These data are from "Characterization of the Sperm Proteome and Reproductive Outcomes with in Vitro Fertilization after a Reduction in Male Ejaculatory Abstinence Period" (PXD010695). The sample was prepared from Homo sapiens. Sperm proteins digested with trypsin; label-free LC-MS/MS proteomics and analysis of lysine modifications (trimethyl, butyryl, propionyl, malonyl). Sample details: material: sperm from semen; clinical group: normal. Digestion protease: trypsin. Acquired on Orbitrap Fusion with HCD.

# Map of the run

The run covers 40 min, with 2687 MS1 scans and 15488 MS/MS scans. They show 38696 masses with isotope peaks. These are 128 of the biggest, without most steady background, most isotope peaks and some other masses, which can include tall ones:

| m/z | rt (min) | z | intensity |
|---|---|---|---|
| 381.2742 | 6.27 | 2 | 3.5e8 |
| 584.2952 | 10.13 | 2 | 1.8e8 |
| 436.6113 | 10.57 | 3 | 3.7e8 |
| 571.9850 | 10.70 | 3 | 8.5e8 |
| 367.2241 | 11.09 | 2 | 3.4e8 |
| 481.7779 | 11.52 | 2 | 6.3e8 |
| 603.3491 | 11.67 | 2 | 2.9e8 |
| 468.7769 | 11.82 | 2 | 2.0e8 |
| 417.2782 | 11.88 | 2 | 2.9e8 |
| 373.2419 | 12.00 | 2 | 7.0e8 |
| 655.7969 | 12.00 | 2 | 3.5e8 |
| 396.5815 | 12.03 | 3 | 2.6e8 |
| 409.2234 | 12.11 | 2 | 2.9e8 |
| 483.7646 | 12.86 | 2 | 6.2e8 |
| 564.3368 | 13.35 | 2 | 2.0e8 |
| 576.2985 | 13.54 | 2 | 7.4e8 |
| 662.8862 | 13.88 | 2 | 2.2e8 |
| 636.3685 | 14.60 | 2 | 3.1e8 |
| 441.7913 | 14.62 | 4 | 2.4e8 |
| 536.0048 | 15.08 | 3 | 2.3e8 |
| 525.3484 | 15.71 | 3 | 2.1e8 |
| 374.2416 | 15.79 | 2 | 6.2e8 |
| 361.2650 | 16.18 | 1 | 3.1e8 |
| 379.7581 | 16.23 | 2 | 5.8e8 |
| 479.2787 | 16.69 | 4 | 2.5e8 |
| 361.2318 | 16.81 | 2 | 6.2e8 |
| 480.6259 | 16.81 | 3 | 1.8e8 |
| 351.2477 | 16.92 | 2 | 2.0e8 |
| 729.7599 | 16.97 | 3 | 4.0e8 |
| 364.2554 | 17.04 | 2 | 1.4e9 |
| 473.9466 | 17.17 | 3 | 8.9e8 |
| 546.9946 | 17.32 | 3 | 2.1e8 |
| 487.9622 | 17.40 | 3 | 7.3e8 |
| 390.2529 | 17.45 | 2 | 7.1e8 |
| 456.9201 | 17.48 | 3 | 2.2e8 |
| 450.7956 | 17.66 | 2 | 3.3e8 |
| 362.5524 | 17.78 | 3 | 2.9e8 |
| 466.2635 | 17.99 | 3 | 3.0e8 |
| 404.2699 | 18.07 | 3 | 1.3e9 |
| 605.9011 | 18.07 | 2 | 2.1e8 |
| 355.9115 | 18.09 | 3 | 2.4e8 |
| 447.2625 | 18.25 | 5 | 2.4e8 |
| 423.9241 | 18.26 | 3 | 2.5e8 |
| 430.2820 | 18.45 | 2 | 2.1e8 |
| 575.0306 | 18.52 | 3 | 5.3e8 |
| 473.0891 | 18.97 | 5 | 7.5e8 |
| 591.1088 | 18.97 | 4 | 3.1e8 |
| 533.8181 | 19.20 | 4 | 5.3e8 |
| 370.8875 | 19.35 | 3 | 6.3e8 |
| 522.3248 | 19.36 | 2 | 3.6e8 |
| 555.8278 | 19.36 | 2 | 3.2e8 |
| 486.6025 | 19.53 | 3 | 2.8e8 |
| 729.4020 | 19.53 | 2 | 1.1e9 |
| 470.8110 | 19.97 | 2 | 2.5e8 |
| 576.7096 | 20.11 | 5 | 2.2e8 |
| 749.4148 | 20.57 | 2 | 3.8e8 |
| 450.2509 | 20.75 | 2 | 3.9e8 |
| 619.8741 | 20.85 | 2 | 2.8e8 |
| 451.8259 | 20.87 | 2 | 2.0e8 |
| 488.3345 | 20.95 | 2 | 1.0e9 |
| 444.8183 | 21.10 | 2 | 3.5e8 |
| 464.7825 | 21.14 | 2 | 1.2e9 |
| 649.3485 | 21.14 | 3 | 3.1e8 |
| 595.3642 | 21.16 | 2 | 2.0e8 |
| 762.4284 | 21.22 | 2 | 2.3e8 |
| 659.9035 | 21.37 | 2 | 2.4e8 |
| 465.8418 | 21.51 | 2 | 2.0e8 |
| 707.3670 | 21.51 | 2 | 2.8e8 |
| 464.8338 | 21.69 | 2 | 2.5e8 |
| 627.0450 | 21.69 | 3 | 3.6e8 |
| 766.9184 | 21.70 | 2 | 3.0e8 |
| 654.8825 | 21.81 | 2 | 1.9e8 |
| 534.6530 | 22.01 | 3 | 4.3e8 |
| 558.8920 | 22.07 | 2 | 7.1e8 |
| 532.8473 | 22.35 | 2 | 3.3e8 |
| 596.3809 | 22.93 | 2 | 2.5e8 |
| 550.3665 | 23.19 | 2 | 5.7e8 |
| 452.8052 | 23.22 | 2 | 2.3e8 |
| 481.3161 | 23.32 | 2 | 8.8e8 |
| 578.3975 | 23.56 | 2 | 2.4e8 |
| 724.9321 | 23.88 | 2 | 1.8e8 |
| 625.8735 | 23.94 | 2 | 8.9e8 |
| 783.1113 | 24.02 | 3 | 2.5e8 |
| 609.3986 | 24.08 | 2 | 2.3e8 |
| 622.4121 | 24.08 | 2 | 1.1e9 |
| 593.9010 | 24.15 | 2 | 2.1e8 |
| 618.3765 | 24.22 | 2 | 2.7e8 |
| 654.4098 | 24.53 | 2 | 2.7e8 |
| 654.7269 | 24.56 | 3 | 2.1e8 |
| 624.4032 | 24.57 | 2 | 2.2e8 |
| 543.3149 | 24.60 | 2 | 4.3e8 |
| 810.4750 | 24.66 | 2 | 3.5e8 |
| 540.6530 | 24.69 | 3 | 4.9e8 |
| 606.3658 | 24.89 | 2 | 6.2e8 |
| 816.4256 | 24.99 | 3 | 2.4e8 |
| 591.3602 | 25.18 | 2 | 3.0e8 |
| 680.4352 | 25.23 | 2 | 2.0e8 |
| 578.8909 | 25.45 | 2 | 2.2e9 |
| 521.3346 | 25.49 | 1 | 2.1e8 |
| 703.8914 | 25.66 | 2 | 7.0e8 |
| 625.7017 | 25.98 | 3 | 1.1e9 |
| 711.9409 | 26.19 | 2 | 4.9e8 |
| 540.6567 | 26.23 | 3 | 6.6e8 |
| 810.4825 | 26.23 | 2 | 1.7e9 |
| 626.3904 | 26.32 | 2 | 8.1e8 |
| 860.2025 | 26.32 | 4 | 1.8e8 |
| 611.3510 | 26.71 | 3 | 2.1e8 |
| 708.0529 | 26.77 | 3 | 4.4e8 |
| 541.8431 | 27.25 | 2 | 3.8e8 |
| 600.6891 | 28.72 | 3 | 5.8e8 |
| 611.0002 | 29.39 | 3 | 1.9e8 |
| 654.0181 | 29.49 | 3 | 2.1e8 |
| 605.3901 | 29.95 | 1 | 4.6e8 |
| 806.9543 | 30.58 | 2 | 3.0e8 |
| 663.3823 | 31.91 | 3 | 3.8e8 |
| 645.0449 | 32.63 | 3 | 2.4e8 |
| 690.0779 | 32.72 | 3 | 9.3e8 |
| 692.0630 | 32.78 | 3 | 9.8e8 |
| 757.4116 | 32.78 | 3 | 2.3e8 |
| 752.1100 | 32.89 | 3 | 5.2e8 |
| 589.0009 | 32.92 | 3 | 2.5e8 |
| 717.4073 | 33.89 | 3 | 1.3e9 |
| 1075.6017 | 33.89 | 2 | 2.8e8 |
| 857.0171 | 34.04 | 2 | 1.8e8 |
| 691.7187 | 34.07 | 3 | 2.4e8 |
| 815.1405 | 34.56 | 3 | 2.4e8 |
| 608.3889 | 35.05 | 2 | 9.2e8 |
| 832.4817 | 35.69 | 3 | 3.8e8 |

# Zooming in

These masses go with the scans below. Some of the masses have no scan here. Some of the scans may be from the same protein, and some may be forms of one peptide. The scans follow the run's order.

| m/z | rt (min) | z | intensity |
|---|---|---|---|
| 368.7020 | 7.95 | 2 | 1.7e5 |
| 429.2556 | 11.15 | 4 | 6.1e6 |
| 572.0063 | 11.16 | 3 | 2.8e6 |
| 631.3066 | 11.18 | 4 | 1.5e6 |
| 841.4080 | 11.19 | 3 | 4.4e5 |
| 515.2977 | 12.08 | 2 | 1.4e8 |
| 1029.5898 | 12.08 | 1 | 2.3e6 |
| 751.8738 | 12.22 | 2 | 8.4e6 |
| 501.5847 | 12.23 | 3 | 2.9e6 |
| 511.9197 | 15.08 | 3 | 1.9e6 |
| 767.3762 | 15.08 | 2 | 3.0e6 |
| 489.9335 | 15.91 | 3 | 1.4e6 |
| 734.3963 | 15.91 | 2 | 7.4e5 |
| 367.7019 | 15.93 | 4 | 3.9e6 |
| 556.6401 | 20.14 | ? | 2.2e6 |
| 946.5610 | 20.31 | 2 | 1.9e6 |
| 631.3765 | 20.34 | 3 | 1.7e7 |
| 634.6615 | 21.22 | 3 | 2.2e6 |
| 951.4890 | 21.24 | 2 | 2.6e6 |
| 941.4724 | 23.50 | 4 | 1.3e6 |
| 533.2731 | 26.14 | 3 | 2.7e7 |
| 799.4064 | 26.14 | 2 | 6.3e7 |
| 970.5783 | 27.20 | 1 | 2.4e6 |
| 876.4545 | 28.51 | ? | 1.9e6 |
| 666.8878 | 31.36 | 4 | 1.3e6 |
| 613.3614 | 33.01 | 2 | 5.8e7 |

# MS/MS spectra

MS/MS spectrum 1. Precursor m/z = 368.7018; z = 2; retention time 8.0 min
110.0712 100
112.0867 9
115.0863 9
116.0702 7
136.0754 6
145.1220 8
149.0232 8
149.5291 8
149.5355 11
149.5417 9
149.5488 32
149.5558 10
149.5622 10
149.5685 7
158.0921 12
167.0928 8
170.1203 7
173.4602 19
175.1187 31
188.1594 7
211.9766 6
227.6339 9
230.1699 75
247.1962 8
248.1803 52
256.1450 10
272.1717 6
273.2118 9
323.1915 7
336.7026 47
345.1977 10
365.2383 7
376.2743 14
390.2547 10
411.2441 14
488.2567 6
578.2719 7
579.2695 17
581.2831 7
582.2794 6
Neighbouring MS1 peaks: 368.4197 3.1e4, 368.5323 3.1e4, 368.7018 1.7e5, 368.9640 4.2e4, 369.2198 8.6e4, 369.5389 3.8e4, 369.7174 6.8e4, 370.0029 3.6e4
Assigned peaks: none
What it could be: no confident match

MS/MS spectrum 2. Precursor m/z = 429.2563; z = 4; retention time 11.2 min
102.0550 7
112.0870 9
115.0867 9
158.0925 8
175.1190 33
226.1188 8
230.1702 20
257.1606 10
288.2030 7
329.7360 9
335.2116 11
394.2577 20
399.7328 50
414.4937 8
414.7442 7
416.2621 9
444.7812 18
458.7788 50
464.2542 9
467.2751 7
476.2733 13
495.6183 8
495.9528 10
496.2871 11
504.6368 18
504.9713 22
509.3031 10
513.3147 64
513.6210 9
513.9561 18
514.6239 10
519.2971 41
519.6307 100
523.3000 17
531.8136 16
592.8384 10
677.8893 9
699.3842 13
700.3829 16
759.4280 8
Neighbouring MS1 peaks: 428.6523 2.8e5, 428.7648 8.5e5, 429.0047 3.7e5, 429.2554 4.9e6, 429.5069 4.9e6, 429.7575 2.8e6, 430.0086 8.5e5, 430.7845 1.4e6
Assigned peaks:
175.1190 y1
288.2030 y2
416.2621 y3
513.3147 y4
257.1606 y4^2
335.2116 y5^2
399.7328 y6^2
464.2542 y7^2
329.7360 b2^2
394.2577 b3^2
458.7788 b4^2
523.3000 b5^2
476.2733 b8^3
158.0925 y1-NH3
496.2871 y4-NH3
592.8384 b6-NH3^2
226.1188 internal PQ
102.0550 imm. E
112.0870 imm. R-NH3
230.1702 cleaved tag
What it could be:
1. [TMT6plex]-AK[TMT6plex]EEERPQIR (99%)
Protein: Unconventional myosin-Va (MYO5A, Q9Y4I1)

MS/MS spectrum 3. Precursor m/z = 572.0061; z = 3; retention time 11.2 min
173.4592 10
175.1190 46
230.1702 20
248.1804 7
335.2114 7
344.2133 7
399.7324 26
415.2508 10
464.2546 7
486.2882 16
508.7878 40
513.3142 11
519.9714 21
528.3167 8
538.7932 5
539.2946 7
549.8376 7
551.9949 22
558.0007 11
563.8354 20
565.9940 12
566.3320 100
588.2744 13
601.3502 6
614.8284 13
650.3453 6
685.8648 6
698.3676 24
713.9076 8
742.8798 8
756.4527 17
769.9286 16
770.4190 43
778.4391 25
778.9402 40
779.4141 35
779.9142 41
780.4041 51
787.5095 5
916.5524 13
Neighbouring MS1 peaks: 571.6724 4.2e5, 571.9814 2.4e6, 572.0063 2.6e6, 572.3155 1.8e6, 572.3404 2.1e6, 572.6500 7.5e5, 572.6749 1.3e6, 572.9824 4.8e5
Same neutral mass as scan 2, at another charge and at about the same time. Recurring here: scan 2's y1, y4, y5^2, y6^2 and y7^2.
Assigned peaks:
175.1190 y1
513.3142 y4
335.2114 y5^2
399.7324 y6^2
464.2546 y7^2
787.5095 b3
916.5524 b4
601.3502 b6^2
713.9076 b8^2
566.3320 prec-NH3^3
230.1702 cleaved tag
What it could be:
1. [TMT6plex]-AK[TMT6plex]EEERPQIR (99%)
Protein: Unconventional myosin-Va (MYO5A, Q9Y4I1)

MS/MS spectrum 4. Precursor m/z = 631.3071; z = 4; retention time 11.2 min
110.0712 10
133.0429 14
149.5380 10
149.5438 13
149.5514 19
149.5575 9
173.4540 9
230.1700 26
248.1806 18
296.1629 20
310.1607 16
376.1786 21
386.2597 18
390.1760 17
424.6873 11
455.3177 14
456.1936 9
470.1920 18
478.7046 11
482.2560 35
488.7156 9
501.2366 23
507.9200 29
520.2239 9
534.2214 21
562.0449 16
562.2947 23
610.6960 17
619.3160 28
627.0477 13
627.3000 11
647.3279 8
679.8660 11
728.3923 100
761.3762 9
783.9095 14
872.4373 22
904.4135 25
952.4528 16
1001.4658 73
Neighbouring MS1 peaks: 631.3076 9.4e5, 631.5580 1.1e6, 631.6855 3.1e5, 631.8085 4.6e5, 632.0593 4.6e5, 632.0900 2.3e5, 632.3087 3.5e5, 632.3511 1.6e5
Assigned peaks:
647.3279 y5
904.4135 y7
1001.4658 y8
501.2366 y8^2
679.8660 y9^2
728.3923 y10^2
872.4373 y12^2
952.4528 y13^2
482.2560 b2
619.3160 b3
310.1607 b3^2
390.1760 b4^2
470.1920 b5^2
534.2214 b6^2
761.3762 b8^2
507.9200 b8^3
783.9095 y11-NH3^2
627.0477 prec-NH3^4
455.3177 internal PK[TMT6plex]
110.0712 imm. H
133.0429 imm. C(cam)
230.1700 cleaved tag
627.3000 prec-NH3^4 iso1
What it could be:
1. [TMT6plex]-HN[Deamidated]HC[Carbamidomethyl]C[Carbamidomethyl]QPK[TMT6plex]PPC[Carbamidomethyl]C[Carbamidomethyl]IQAR (95%)
Protein: Sperm mitochondrial-associated cysteine-rich protein (SMCP, P49901)

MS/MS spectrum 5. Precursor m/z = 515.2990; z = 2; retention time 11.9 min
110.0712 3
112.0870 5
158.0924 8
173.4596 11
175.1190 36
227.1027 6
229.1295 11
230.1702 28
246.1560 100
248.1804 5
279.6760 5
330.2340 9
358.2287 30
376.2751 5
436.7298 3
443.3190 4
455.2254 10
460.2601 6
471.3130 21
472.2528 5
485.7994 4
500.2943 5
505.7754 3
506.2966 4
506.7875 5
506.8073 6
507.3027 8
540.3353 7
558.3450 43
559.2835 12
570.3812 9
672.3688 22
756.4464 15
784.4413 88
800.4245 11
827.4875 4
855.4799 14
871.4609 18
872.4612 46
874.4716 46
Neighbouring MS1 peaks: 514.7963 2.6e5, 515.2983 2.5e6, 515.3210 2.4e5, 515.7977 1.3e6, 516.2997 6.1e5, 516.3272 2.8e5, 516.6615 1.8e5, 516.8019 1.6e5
Assigned peaks:
175.1190 y1
246.1560 y2
472.2528 y4
559.2835 y5
672.3688 y6
358.2287 b1
471.3130 b2
558.3450 b3
784.4413 b5
855.4799 b6
158.0924 y1-NH3
229.1295 y2-NH3
455.2254 y4-NH3
540.3353 b3-H2O
330.2340 a1
443.3190 a2
756.4464 a5
827.4875 a6
506.2966 prec-H2O^2
506.7875 prec-NH3^2
227.1027 internal PE
112.0870 imm. R-NH3
230.1702 cleaved tag
What it could be:
1. [TMT6plex]-QISPEAR (95%)
Protein: ADP/ATP translocase 4 (SLC25A31, Q9H0C2) (or a close relative)

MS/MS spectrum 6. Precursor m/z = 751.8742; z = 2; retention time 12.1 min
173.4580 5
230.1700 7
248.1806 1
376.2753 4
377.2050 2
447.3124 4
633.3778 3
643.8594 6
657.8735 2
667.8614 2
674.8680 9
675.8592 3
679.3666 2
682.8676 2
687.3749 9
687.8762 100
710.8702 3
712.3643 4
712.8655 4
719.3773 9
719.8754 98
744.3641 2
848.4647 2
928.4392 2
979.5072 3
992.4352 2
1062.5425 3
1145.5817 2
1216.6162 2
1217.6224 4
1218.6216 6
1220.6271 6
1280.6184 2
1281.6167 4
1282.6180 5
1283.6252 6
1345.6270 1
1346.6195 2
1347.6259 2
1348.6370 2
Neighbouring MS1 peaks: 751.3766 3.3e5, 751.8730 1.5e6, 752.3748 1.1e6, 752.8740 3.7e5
Assigned peaks:
376.2753 y1
447.3124 y2
633.3778 y4
848.4647 y6
979.5072 y7
377.2050 b1
1062.5425 y8-CH4SO
992.4352 b7-CH4SO
719.8754 prec-CH4SO^2
230.1700 cleaved tag
What it could be:
1. [TMT6plex]-M[Oxidation]M[Oxidation]MQSGEAK[TMT6plex] (85%)
2. [TMT6plex]-M[Oxidation]MM[Oxidation]QSGEAK[TMT6plex] (5%)
Protein: ADP/ATP translocase 4 (SLC25A31, Q9H0C2)

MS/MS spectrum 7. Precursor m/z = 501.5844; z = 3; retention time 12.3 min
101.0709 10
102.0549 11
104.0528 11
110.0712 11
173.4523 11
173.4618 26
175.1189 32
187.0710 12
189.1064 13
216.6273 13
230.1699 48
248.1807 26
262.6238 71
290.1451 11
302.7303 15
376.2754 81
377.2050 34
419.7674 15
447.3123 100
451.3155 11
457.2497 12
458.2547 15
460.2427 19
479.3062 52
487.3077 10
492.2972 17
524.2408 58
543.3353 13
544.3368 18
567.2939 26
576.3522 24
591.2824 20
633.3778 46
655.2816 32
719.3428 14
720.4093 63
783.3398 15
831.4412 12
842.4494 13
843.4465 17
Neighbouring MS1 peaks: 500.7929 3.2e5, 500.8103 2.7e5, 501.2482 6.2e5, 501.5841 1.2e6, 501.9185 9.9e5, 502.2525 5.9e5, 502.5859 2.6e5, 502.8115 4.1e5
Same neutral mass as scan 6, at another charge and at about the same time. Recurring here: scan 6's b1, y1, y2 and y4.
Assigned peaks:
376.2754 y1
447.3123 y2
576.3522 y3
633.3778 y4
720.4093 y5
377.2050 b1
524.2408 b2
655.2816 b3
783.3398 b4
831.4412 y6-NH3
460.2427 b2-CH4SO
591.2824 b3-CH4SO
719.3428 b4-CH4SO
187.0710 internal GE
101.0709 imm. Q
102.0549 imm. E
104.0528 imm. M
230.1699 cleaved tag
What it could be:
1. [TMT6plex]-M[Oxidation]M[Oxidation]MQSGEAK[TMT6plex] (99%)
Protein: ADP/ATP translocase 4 (SLC25A31, Q9H0C2)

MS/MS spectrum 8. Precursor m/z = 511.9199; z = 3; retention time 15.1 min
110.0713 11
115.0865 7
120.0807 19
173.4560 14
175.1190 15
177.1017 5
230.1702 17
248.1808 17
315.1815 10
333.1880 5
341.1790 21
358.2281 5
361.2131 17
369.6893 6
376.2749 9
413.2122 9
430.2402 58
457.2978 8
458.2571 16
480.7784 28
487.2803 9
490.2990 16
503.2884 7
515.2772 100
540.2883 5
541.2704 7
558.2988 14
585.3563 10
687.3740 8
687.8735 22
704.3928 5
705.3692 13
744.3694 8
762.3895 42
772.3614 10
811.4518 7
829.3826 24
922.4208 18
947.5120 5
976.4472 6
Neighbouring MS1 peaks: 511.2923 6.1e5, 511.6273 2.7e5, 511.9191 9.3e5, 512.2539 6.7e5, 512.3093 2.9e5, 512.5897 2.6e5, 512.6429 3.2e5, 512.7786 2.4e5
Assigned peaks:
175.1190 y1
333.1880 y3
430.2402 y4
558.2988 y5
705.3692 y6
762.3895 y7
922.4208 y8
458.2571 b4
515.2772 b5
772.3614 b7
829.3826 b8
976.4472 b9
315.1815 y3-H2O
413.2122 y4-NH3
540.2883 y5-H2O
541.2704 y5-NH3
487.2803 a5
744.3694 a7
120.0807 imm. F
230.1702 cleaved tag
What it could be:
1. [TMT6plex]-GGGGGPC[Carbamidomethyl]GFQPASR (99%)
Protein: Transcriptional regulator protein Pur-beta (PURB, Q96QR8)

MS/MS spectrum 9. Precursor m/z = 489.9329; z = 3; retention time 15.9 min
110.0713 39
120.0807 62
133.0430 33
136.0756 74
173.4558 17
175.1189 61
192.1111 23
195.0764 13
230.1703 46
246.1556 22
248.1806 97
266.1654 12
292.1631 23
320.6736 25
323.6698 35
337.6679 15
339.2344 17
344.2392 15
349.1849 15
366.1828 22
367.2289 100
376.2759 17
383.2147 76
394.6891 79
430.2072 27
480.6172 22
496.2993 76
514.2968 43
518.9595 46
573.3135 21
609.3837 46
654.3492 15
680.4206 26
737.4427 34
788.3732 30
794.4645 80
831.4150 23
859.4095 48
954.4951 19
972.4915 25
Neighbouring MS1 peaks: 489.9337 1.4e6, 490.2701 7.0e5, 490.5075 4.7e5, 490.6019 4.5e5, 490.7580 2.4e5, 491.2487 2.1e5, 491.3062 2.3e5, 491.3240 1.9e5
Assigned peaks:
175.1189 y1
246.1556 y2
383.2147 y3
192.1111 y3^2
496.2993 y4
609.3837 y5
680.4206 y6
737.4427 y7
794.4645 y8
954.4951 y9
367.2289 b1
514.2968 b2
337.6679 b3^2
366.1828 b4^2
788.3732 b5
394.6891 b5^2
859.4095 b6
430.2072 b6^2
972.4915 b7
339.2344 a1
831.4150 a6
110.0713 imm. H
120.0807 imm. F
133.0430 imm. C(cam)
230.1703 cleaved tag
What it could be:
1. [TMT6plex]-HFC[Carbamidomethyl]GGALIHAR (99%)
Protein: Azurocidin (AZU1, P20160)

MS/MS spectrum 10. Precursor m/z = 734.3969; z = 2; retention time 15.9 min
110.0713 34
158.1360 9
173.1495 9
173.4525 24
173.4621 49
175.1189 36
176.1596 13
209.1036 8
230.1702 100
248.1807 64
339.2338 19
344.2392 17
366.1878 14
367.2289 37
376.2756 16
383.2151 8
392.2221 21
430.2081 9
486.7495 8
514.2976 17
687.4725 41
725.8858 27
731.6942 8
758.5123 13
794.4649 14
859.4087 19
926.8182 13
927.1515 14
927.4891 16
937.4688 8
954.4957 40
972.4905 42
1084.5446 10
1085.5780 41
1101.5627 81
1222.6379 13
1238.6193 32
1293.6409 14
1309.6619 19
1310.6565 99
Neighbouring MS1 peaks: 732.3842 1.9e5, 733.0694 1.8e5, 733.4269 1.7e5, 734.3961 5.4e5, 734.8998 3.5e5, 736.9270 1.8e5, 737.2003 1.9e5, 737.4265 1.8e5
Same neutral mass as scan 9, in a different charge state and at about the same time. Shared peaks include scan 9's b2, b6, b6^2, b7, y1, y3, y8 and y9.
Assigned peaks:
175.1189 y1
383.2151 y3
794.4649 y8
954.4957 y9
1101.5627 y10
367.2289 b1
514.2976 b2
859.4087 b6
430.2081 b6^2
972.4905 b7
486.7495 b7^2
1085.5780 b8
1222.6379 b9
366.1878 y3-NH3
937.4688 y9-NH3
1084.5446 y10-NH3
339.2338 a1
725.8858 prec-NH3^2
209.1036 internal HA
110.0713 imm. H
230.1702 cleaved tag
What it could be:
1. [TMT6plex]-HFC[Carbamidomethyl]GGALIHAR (99%)
Protein: Azurocidin (AZU1, P20160)

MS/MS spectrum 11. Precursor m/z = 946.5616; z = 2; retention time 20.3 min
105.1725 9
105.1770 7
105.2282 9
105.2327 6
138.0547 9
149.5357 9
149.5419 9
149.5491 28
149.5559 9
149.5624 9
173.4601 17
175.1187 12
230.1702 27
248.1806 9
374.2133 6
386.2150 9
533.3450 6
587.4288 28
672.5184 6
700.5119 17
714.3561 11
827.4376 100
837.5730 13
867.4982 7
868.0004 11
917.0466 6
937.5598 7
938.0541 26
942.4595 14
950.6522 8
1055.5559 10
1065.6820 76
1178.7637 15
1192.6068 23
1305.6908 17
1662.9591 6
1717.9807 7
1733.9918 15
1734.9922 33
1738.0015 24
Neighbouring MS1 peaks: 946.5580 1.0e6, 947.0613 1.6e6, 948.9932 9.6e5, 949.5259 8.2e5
Assigned peaks:
175.1187 y1
374.2133 y3
714.3561 y6
827.4376 y7
942.4595 y8
1055.5559 y9
1192.6068 y10
1305.6908 y11
587.4288 b1
700.5119 b2
837.5730 b3
950.6522 b4
1065.6820 b5
1178.7637 b6
1717.9807 b11
672.5184 a2
937.5598 prec-H2O^2
938.0541 prec-NH3^2
230.1702 cleaved tag
What it could be:
1. [TMT6plex]-K[TMT6plex]IHIDLPNEQAR (99%)
Protein: 26S proteasome regulatory subunit 10B (PSMC6, P62333)

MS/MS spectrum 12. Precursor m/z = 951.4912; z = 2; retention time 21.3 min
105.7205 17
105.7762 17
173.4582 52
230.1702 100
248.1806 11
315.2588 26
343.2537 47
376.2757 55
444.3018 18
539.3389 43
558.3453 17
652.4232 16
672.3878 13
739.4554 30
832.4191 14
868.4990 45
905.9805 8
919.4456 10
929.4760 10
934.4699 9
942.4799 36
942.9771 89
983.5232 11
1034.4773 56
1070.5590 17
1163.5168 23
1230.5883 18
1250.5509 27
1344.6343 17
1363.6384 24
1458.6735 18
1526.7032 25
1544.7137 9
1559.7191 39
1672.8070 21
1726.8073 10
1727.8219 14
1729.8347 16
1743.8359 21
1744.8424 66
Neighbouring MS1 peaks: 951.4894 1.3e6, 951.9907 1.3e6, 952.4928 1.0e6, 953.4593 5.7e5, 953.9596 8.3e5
Assigned peaks:
376.2757 y1
539.3389 y2
652.4232 y3
739.4554 y4
868.4990 y5
983.5232 y6
1070.5590 y7
1230.5883 y8
1344.6343 y9
1458.6735 y10
1559.7191 y11
343.2537 b1
444.3018 b2
558.3453 b3
672.3878 b4
832.4191 b5
919.4456 b6
1034.4773 b7
1163.5168 b8
1250.5509 b9
1363.6384 b10
1526.7032 b11
315.2588 a1
942.4799 prec-H2O^2
942.9771 prec-NH3^2
230.1702 cleaved tag
What it could be:
1. [TMT6plex]-LTNNC[Carbamidomethyl]SDESLYK[TMT6plex] (99%)
Protein: Sperm-associated microtubule inner protein 10 (SPMIP10, Q6ZNM6)

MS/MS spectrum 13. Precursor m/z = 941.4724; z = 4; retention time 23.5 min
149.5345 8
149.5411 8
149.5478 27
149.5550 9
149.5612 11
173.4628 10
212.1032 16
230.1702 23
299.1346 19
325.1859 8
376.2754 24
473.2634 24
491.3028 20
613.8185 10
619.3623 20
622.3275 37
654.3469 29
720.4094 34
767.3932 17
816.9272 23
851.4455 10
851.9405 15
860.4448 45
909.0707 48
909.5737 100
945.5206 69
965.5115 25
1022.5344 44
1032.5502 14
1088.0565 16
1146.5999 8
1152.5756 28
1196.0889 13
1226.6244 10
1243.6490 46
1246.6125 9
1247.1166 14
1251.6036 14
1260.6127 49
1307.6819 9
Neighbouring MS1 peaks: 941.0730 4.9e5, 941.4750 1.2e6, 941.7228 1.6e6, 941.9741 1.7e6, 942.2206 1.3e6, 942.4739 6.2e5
Assigned peaks:
376.2754 y1
491.3028 y2
619.3623 y3
720.4094 y4
945.5206 y6
473.2634 y6^2
1032.5502 y7
1146.5999 y8
1243.6490 y9
622.3275 y9^2
1307.6819 b7
654.3469 b7^2
767.3932 b9^2
816.9272 b10^2
860.4448 b11^2
965.5115 b13^2
1022.5344 b14^2
1088.0565 b15^2
1152.5756 b16^2
1196.0889 b17^2
1260.6127 b18^2
1226.6244 y9-NH3
613.8185 y9-NH3^2
851.4455 b11-H2O^2
1251.6036 b18-H2O^2
212.1032 internal PN
299.1346 internal PNS
325.1859 internal PLN
230.1702 cleaved tag
851.9405 b11-H2O^2 iso1
What it could be:
1. [TMT6plex]-C[Carbamidomethyl]C[Carbamidomethyl]GLETK[TMT6plex]PEVSPLNMESEPNSPQTQDK[TMT6plex] (99%)
Protein: Sperm mitochondrial-associated cysteine-rich protein (SMCP, P49901)

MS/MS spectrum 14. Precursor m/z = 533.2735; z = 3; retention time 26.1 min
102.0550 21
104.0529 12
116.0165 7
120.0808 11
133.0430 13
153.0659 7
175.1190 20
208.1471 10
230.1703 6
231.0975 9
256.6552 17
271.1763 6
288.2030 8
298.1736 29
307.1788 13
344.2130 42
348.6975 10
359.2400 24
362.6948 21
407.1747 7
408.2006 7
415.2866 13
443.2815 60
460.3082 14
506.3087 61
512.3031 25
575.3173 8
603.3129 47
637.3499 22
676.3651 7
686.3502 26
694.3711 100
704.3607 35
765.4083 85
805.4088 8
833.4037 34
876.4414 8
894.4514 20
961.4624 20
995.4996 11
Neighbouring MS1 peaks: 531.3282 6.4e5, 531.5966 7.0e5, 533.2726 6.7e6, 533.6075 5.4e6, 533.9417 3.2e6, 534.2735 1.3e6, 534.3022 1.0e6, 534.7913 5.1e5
Assigned peaks:
175.1190 y1
288.2030 y2
359.2400 y3
506.3087 y4
637.3499 y5
694.3711 y6
765.4083 y7
894.4514 y8
995.4996 y9
344.2130 b1
443.2815 b2
603.3129 b3
704.3607 b4
833.4037 b5
961.4624 b7
271.1763 y2-NH3
876.4414 y8-H2O
686.3502 b4-H2O
415.2866 a2
575.3173 a3
676.3651 a4
805.4088 a5
231.0975 internal TE
407.1747 internal AGMF
102.0550 imm. E
104.0529 imm. M
120.0808 imm. F
133.0430 imm. C(cam)
230.1703 cleaved tag
What it could be:
1. [TMT6plex]-NVC[Carbamidomethyl]TEAGMFAIR (99%)
Protein: 26S proteasome regulatory subunit 10B (PSMC6, P62333)

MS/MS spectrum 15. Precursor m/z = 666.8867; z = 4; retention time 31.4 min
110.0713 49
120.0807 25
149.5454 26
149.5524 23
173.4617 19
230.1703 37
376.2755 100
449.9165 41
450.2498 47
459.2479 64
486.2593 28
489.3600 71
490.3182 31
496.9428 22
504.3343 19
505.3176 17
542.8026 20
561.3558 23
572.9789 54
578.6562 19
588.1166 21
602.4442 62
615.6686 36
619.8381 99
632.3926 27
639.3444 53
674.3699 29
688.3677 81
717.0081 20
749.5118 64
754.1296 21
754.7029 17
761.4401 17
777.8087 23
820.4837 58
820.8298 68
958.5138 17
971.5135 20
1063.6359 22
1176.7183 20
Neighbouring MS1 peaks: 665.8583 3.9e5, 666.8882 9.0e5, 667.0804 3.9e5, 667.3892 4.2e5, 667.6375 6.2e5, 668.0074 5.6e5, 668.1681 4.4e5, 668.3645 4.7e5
Assigned peaks:
376.2755 y1
489.3600 y2
602.4442 y3
749.5118 y4
1063.6359 y7
1176.7183 y8
971.5135 b6
486.2593 b6^2
542.8026 b7^2
619.8381 b9^2
688.3677 b10^2
459.2479 b10^3
496.9428 b11^3
572.9789 b13^3
615.6686 b14^3
958.5138 b15^2
639.3444 b15^3
110.0713 imm. H
120.0807 imm. F
230.1703 cleaved tag
What it could be:
1. [TMT6plex]-RENQVDLPGHILDQAFLLK[TMT6plex] (99%)
Protein: X-ray radiation resistance-associated protein 1 (XRRA1, Q6P2D8)

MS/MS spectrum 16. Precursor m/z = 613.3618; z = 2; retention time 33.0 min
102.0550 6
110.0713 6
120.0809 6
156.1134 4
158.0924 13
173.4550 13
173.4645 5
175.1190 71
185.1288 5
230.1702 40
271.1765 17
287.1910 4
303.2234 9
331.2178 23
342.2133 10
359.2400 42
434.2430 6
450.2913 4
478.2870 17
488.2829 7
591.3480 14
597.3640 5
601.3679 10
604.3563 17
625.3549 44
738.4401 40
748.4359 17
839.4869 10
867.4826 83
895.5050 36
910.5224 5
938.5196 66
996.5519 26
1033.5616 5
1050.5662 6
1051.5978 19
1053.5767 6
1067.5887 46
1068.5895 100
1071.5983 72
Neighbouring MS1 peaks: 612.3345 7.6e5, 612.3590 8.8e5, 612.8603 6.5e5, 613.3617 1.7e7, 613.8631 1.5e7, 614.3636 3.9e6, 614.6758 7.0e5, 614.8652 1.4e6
Assigned peaks:
175.1190 y1
359.2400 y3
488.2829 y4
601.3679 y5
748.4359 y6
895.5050 y7
331.2178 b1
478.2870 b2
625.3549 b3
738.4401 b4
867.4826 b5
938.5196 b6
1051.5978 b7
158.0924 y1-NH3
271.1765 y2-NH3
342.2133 y3-NH3
303.2234 a1
450.2913 a2
597.3640 a3
839.4869 a5
910.5224 a6
604.3563 prec-H2O^2
185.1288 internal AL
102.0550 imm. E
120.0809 imm. F
230.1702 cleaved tag
What it could be:
1. [TMT6plex]-TFFLEALR (99%)
Protein: Haloacid dehalogenase-like hydrolase domain-containing protein 2 (HDHD2, Q9H0R4)

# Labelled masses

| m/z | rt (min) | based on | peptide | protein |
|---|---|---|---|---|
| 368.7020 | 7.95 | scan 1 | unknown | - |
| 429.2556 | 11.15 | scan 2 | [TMT6plex]-AK[TMT6plex]EEERPQIR | MYO5A |
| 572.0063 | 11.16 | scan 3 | [TMT6plex]-AK[TMT6plex]EEERPQIR | MYO5A |
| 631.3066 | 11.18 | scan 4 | [TMT6plex]-HN[Deamidated]HC[Carbamidomethyl]C[Carbamidomethyl]QPK[TMT6plex]PPC[Carbamidomethyl]C[Carbamidomethyl]IQAR | SMCP |
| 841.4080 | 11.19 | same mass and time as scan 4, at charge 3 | [TMT6plex]-HN[Deamidated]HC[Carbamidomethyl]C[Carbamidomethyl]QPK[TMT6plex]PPC[Carbamidomethyl]C[Carbamidomethyl]IQAR | SMCP |
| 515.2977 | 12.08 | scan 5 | [TMT6plex]-QISPEAR | SLC25A31 (or a close relative) |
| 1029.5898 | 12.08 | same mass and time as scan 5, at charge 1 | [TMT6plex]-QISPEAR | SLC25A31 (or a close relative) |
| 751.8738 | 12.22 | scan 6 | [TMT6plex]-M[Oxidation]M[Oxidation]MQSGEAK[TMT6plex] (site uncertain) | SLC25A31 |
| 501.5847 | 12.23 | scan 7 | [TMT6plex]-M[Oxidation]M[Oxidation]MQSGEAK[TMT6plex] | SLC25A31 |
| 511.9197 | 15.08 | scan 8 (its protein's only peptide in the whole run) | [TMT6plex]-GGGGGPC[Carbamidomethyl]GFQPASR | PURB (rests on one peptide) |
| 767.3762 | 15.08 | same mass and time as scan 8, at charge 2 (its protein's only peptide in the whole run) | [TMT6plex]-GGGGGPC[Carbamidomethyl]GFQPASR | PURB (rests on one peptide) |
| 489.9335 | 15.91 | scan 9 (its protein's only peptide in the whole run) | [TMT6plex]-HFC[Carbamidomethyl]GGALIHAR | AZU1 (rests on one peptide) |
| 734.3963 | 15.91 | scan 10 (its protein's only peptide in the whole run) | [TMT6plex]-HFC[Carbamidomethyl]GGALIHAR | AZU1 (rests on one peptide) |
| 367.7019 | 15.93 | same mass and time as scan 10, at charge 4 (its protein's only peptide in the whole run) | [TMT6plex]-HFC[Carbamidomethyl]GGALIHAR | AZU1 (rests on one peptide) |
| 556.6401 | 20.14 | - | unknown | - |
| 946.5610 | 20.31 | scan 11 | [TMT6plex]-K[TMT6plex]IHIDLPNEQAR | PSMC6 |
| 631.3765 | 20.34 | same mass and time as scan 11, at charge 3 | [TMT6plex]-K[TMT6plex]IHIDLPNEQAR | PSMC6 |
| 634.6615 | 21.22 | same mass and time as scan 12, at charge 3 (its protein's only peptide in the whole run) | [TMT6plex]-LTNNC[Carbamidomethyl]SDESLYK[TMT6plex] | SPMIP10 (rests on one peptide) |
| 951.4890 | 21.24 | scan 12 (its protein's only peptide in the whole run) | [TMT6plex]-LTNNC[Carbamidomethyl]SDESLYK[TMT6plex] | SPMIP10 (rests on one peptide) |
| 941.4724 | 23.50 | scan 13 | [TMT6plex]-C[Carbamidomethyl]C[Carbamidomethyl]GLETK[TMT6plex]PEVSPLNMESEPNSPQTQDK[TMT6plex] | SMCP |
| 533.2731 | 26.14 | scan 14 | [TMT6plex]-NVC[Carbamidomethyl]TEAGMFAIR | PSMC6 |
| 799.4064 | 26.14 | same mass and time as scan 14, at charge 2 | [TMT6plex]-NVC[Carbamidomethyl]TEAGMFAIR | PSMC6 |
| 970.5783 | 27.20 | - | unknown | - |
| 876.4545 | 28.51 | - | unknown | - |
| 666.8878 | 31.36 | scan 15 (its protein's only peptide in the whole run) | [TMT6plex]-RENQVDLPGHILDQAFLLK[TMT6plex] | XRRA1 (rests on one peptide) |
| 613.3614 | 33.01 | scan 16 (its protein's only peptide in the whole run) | [TMT6plex]-TFFLEALR | HDHD2 (rests on one peptide) |

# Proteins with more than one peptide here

- Scans 4 and 13: 2 peptides of Sperm mitochondrial-associated cysteine-rich protein (SMCP, P49901). These scans cover residues 55-97 of its 116 residues.
- Scans 5, 6 and 7: 2 peptides of ADP/ATP translocase 4 (SLC25A31, Q9H0C2). These scans cover residues 56-62 and 250-258 of its 315 residues. 1 of the peptides could also come from a close relative.
- Scans 11 and 14: 2 peptides of 26S proteasome regulatory subunit 10B (PSMC6, P62333). These scans cover residues 298-309 and 345-356 of its 389 residues.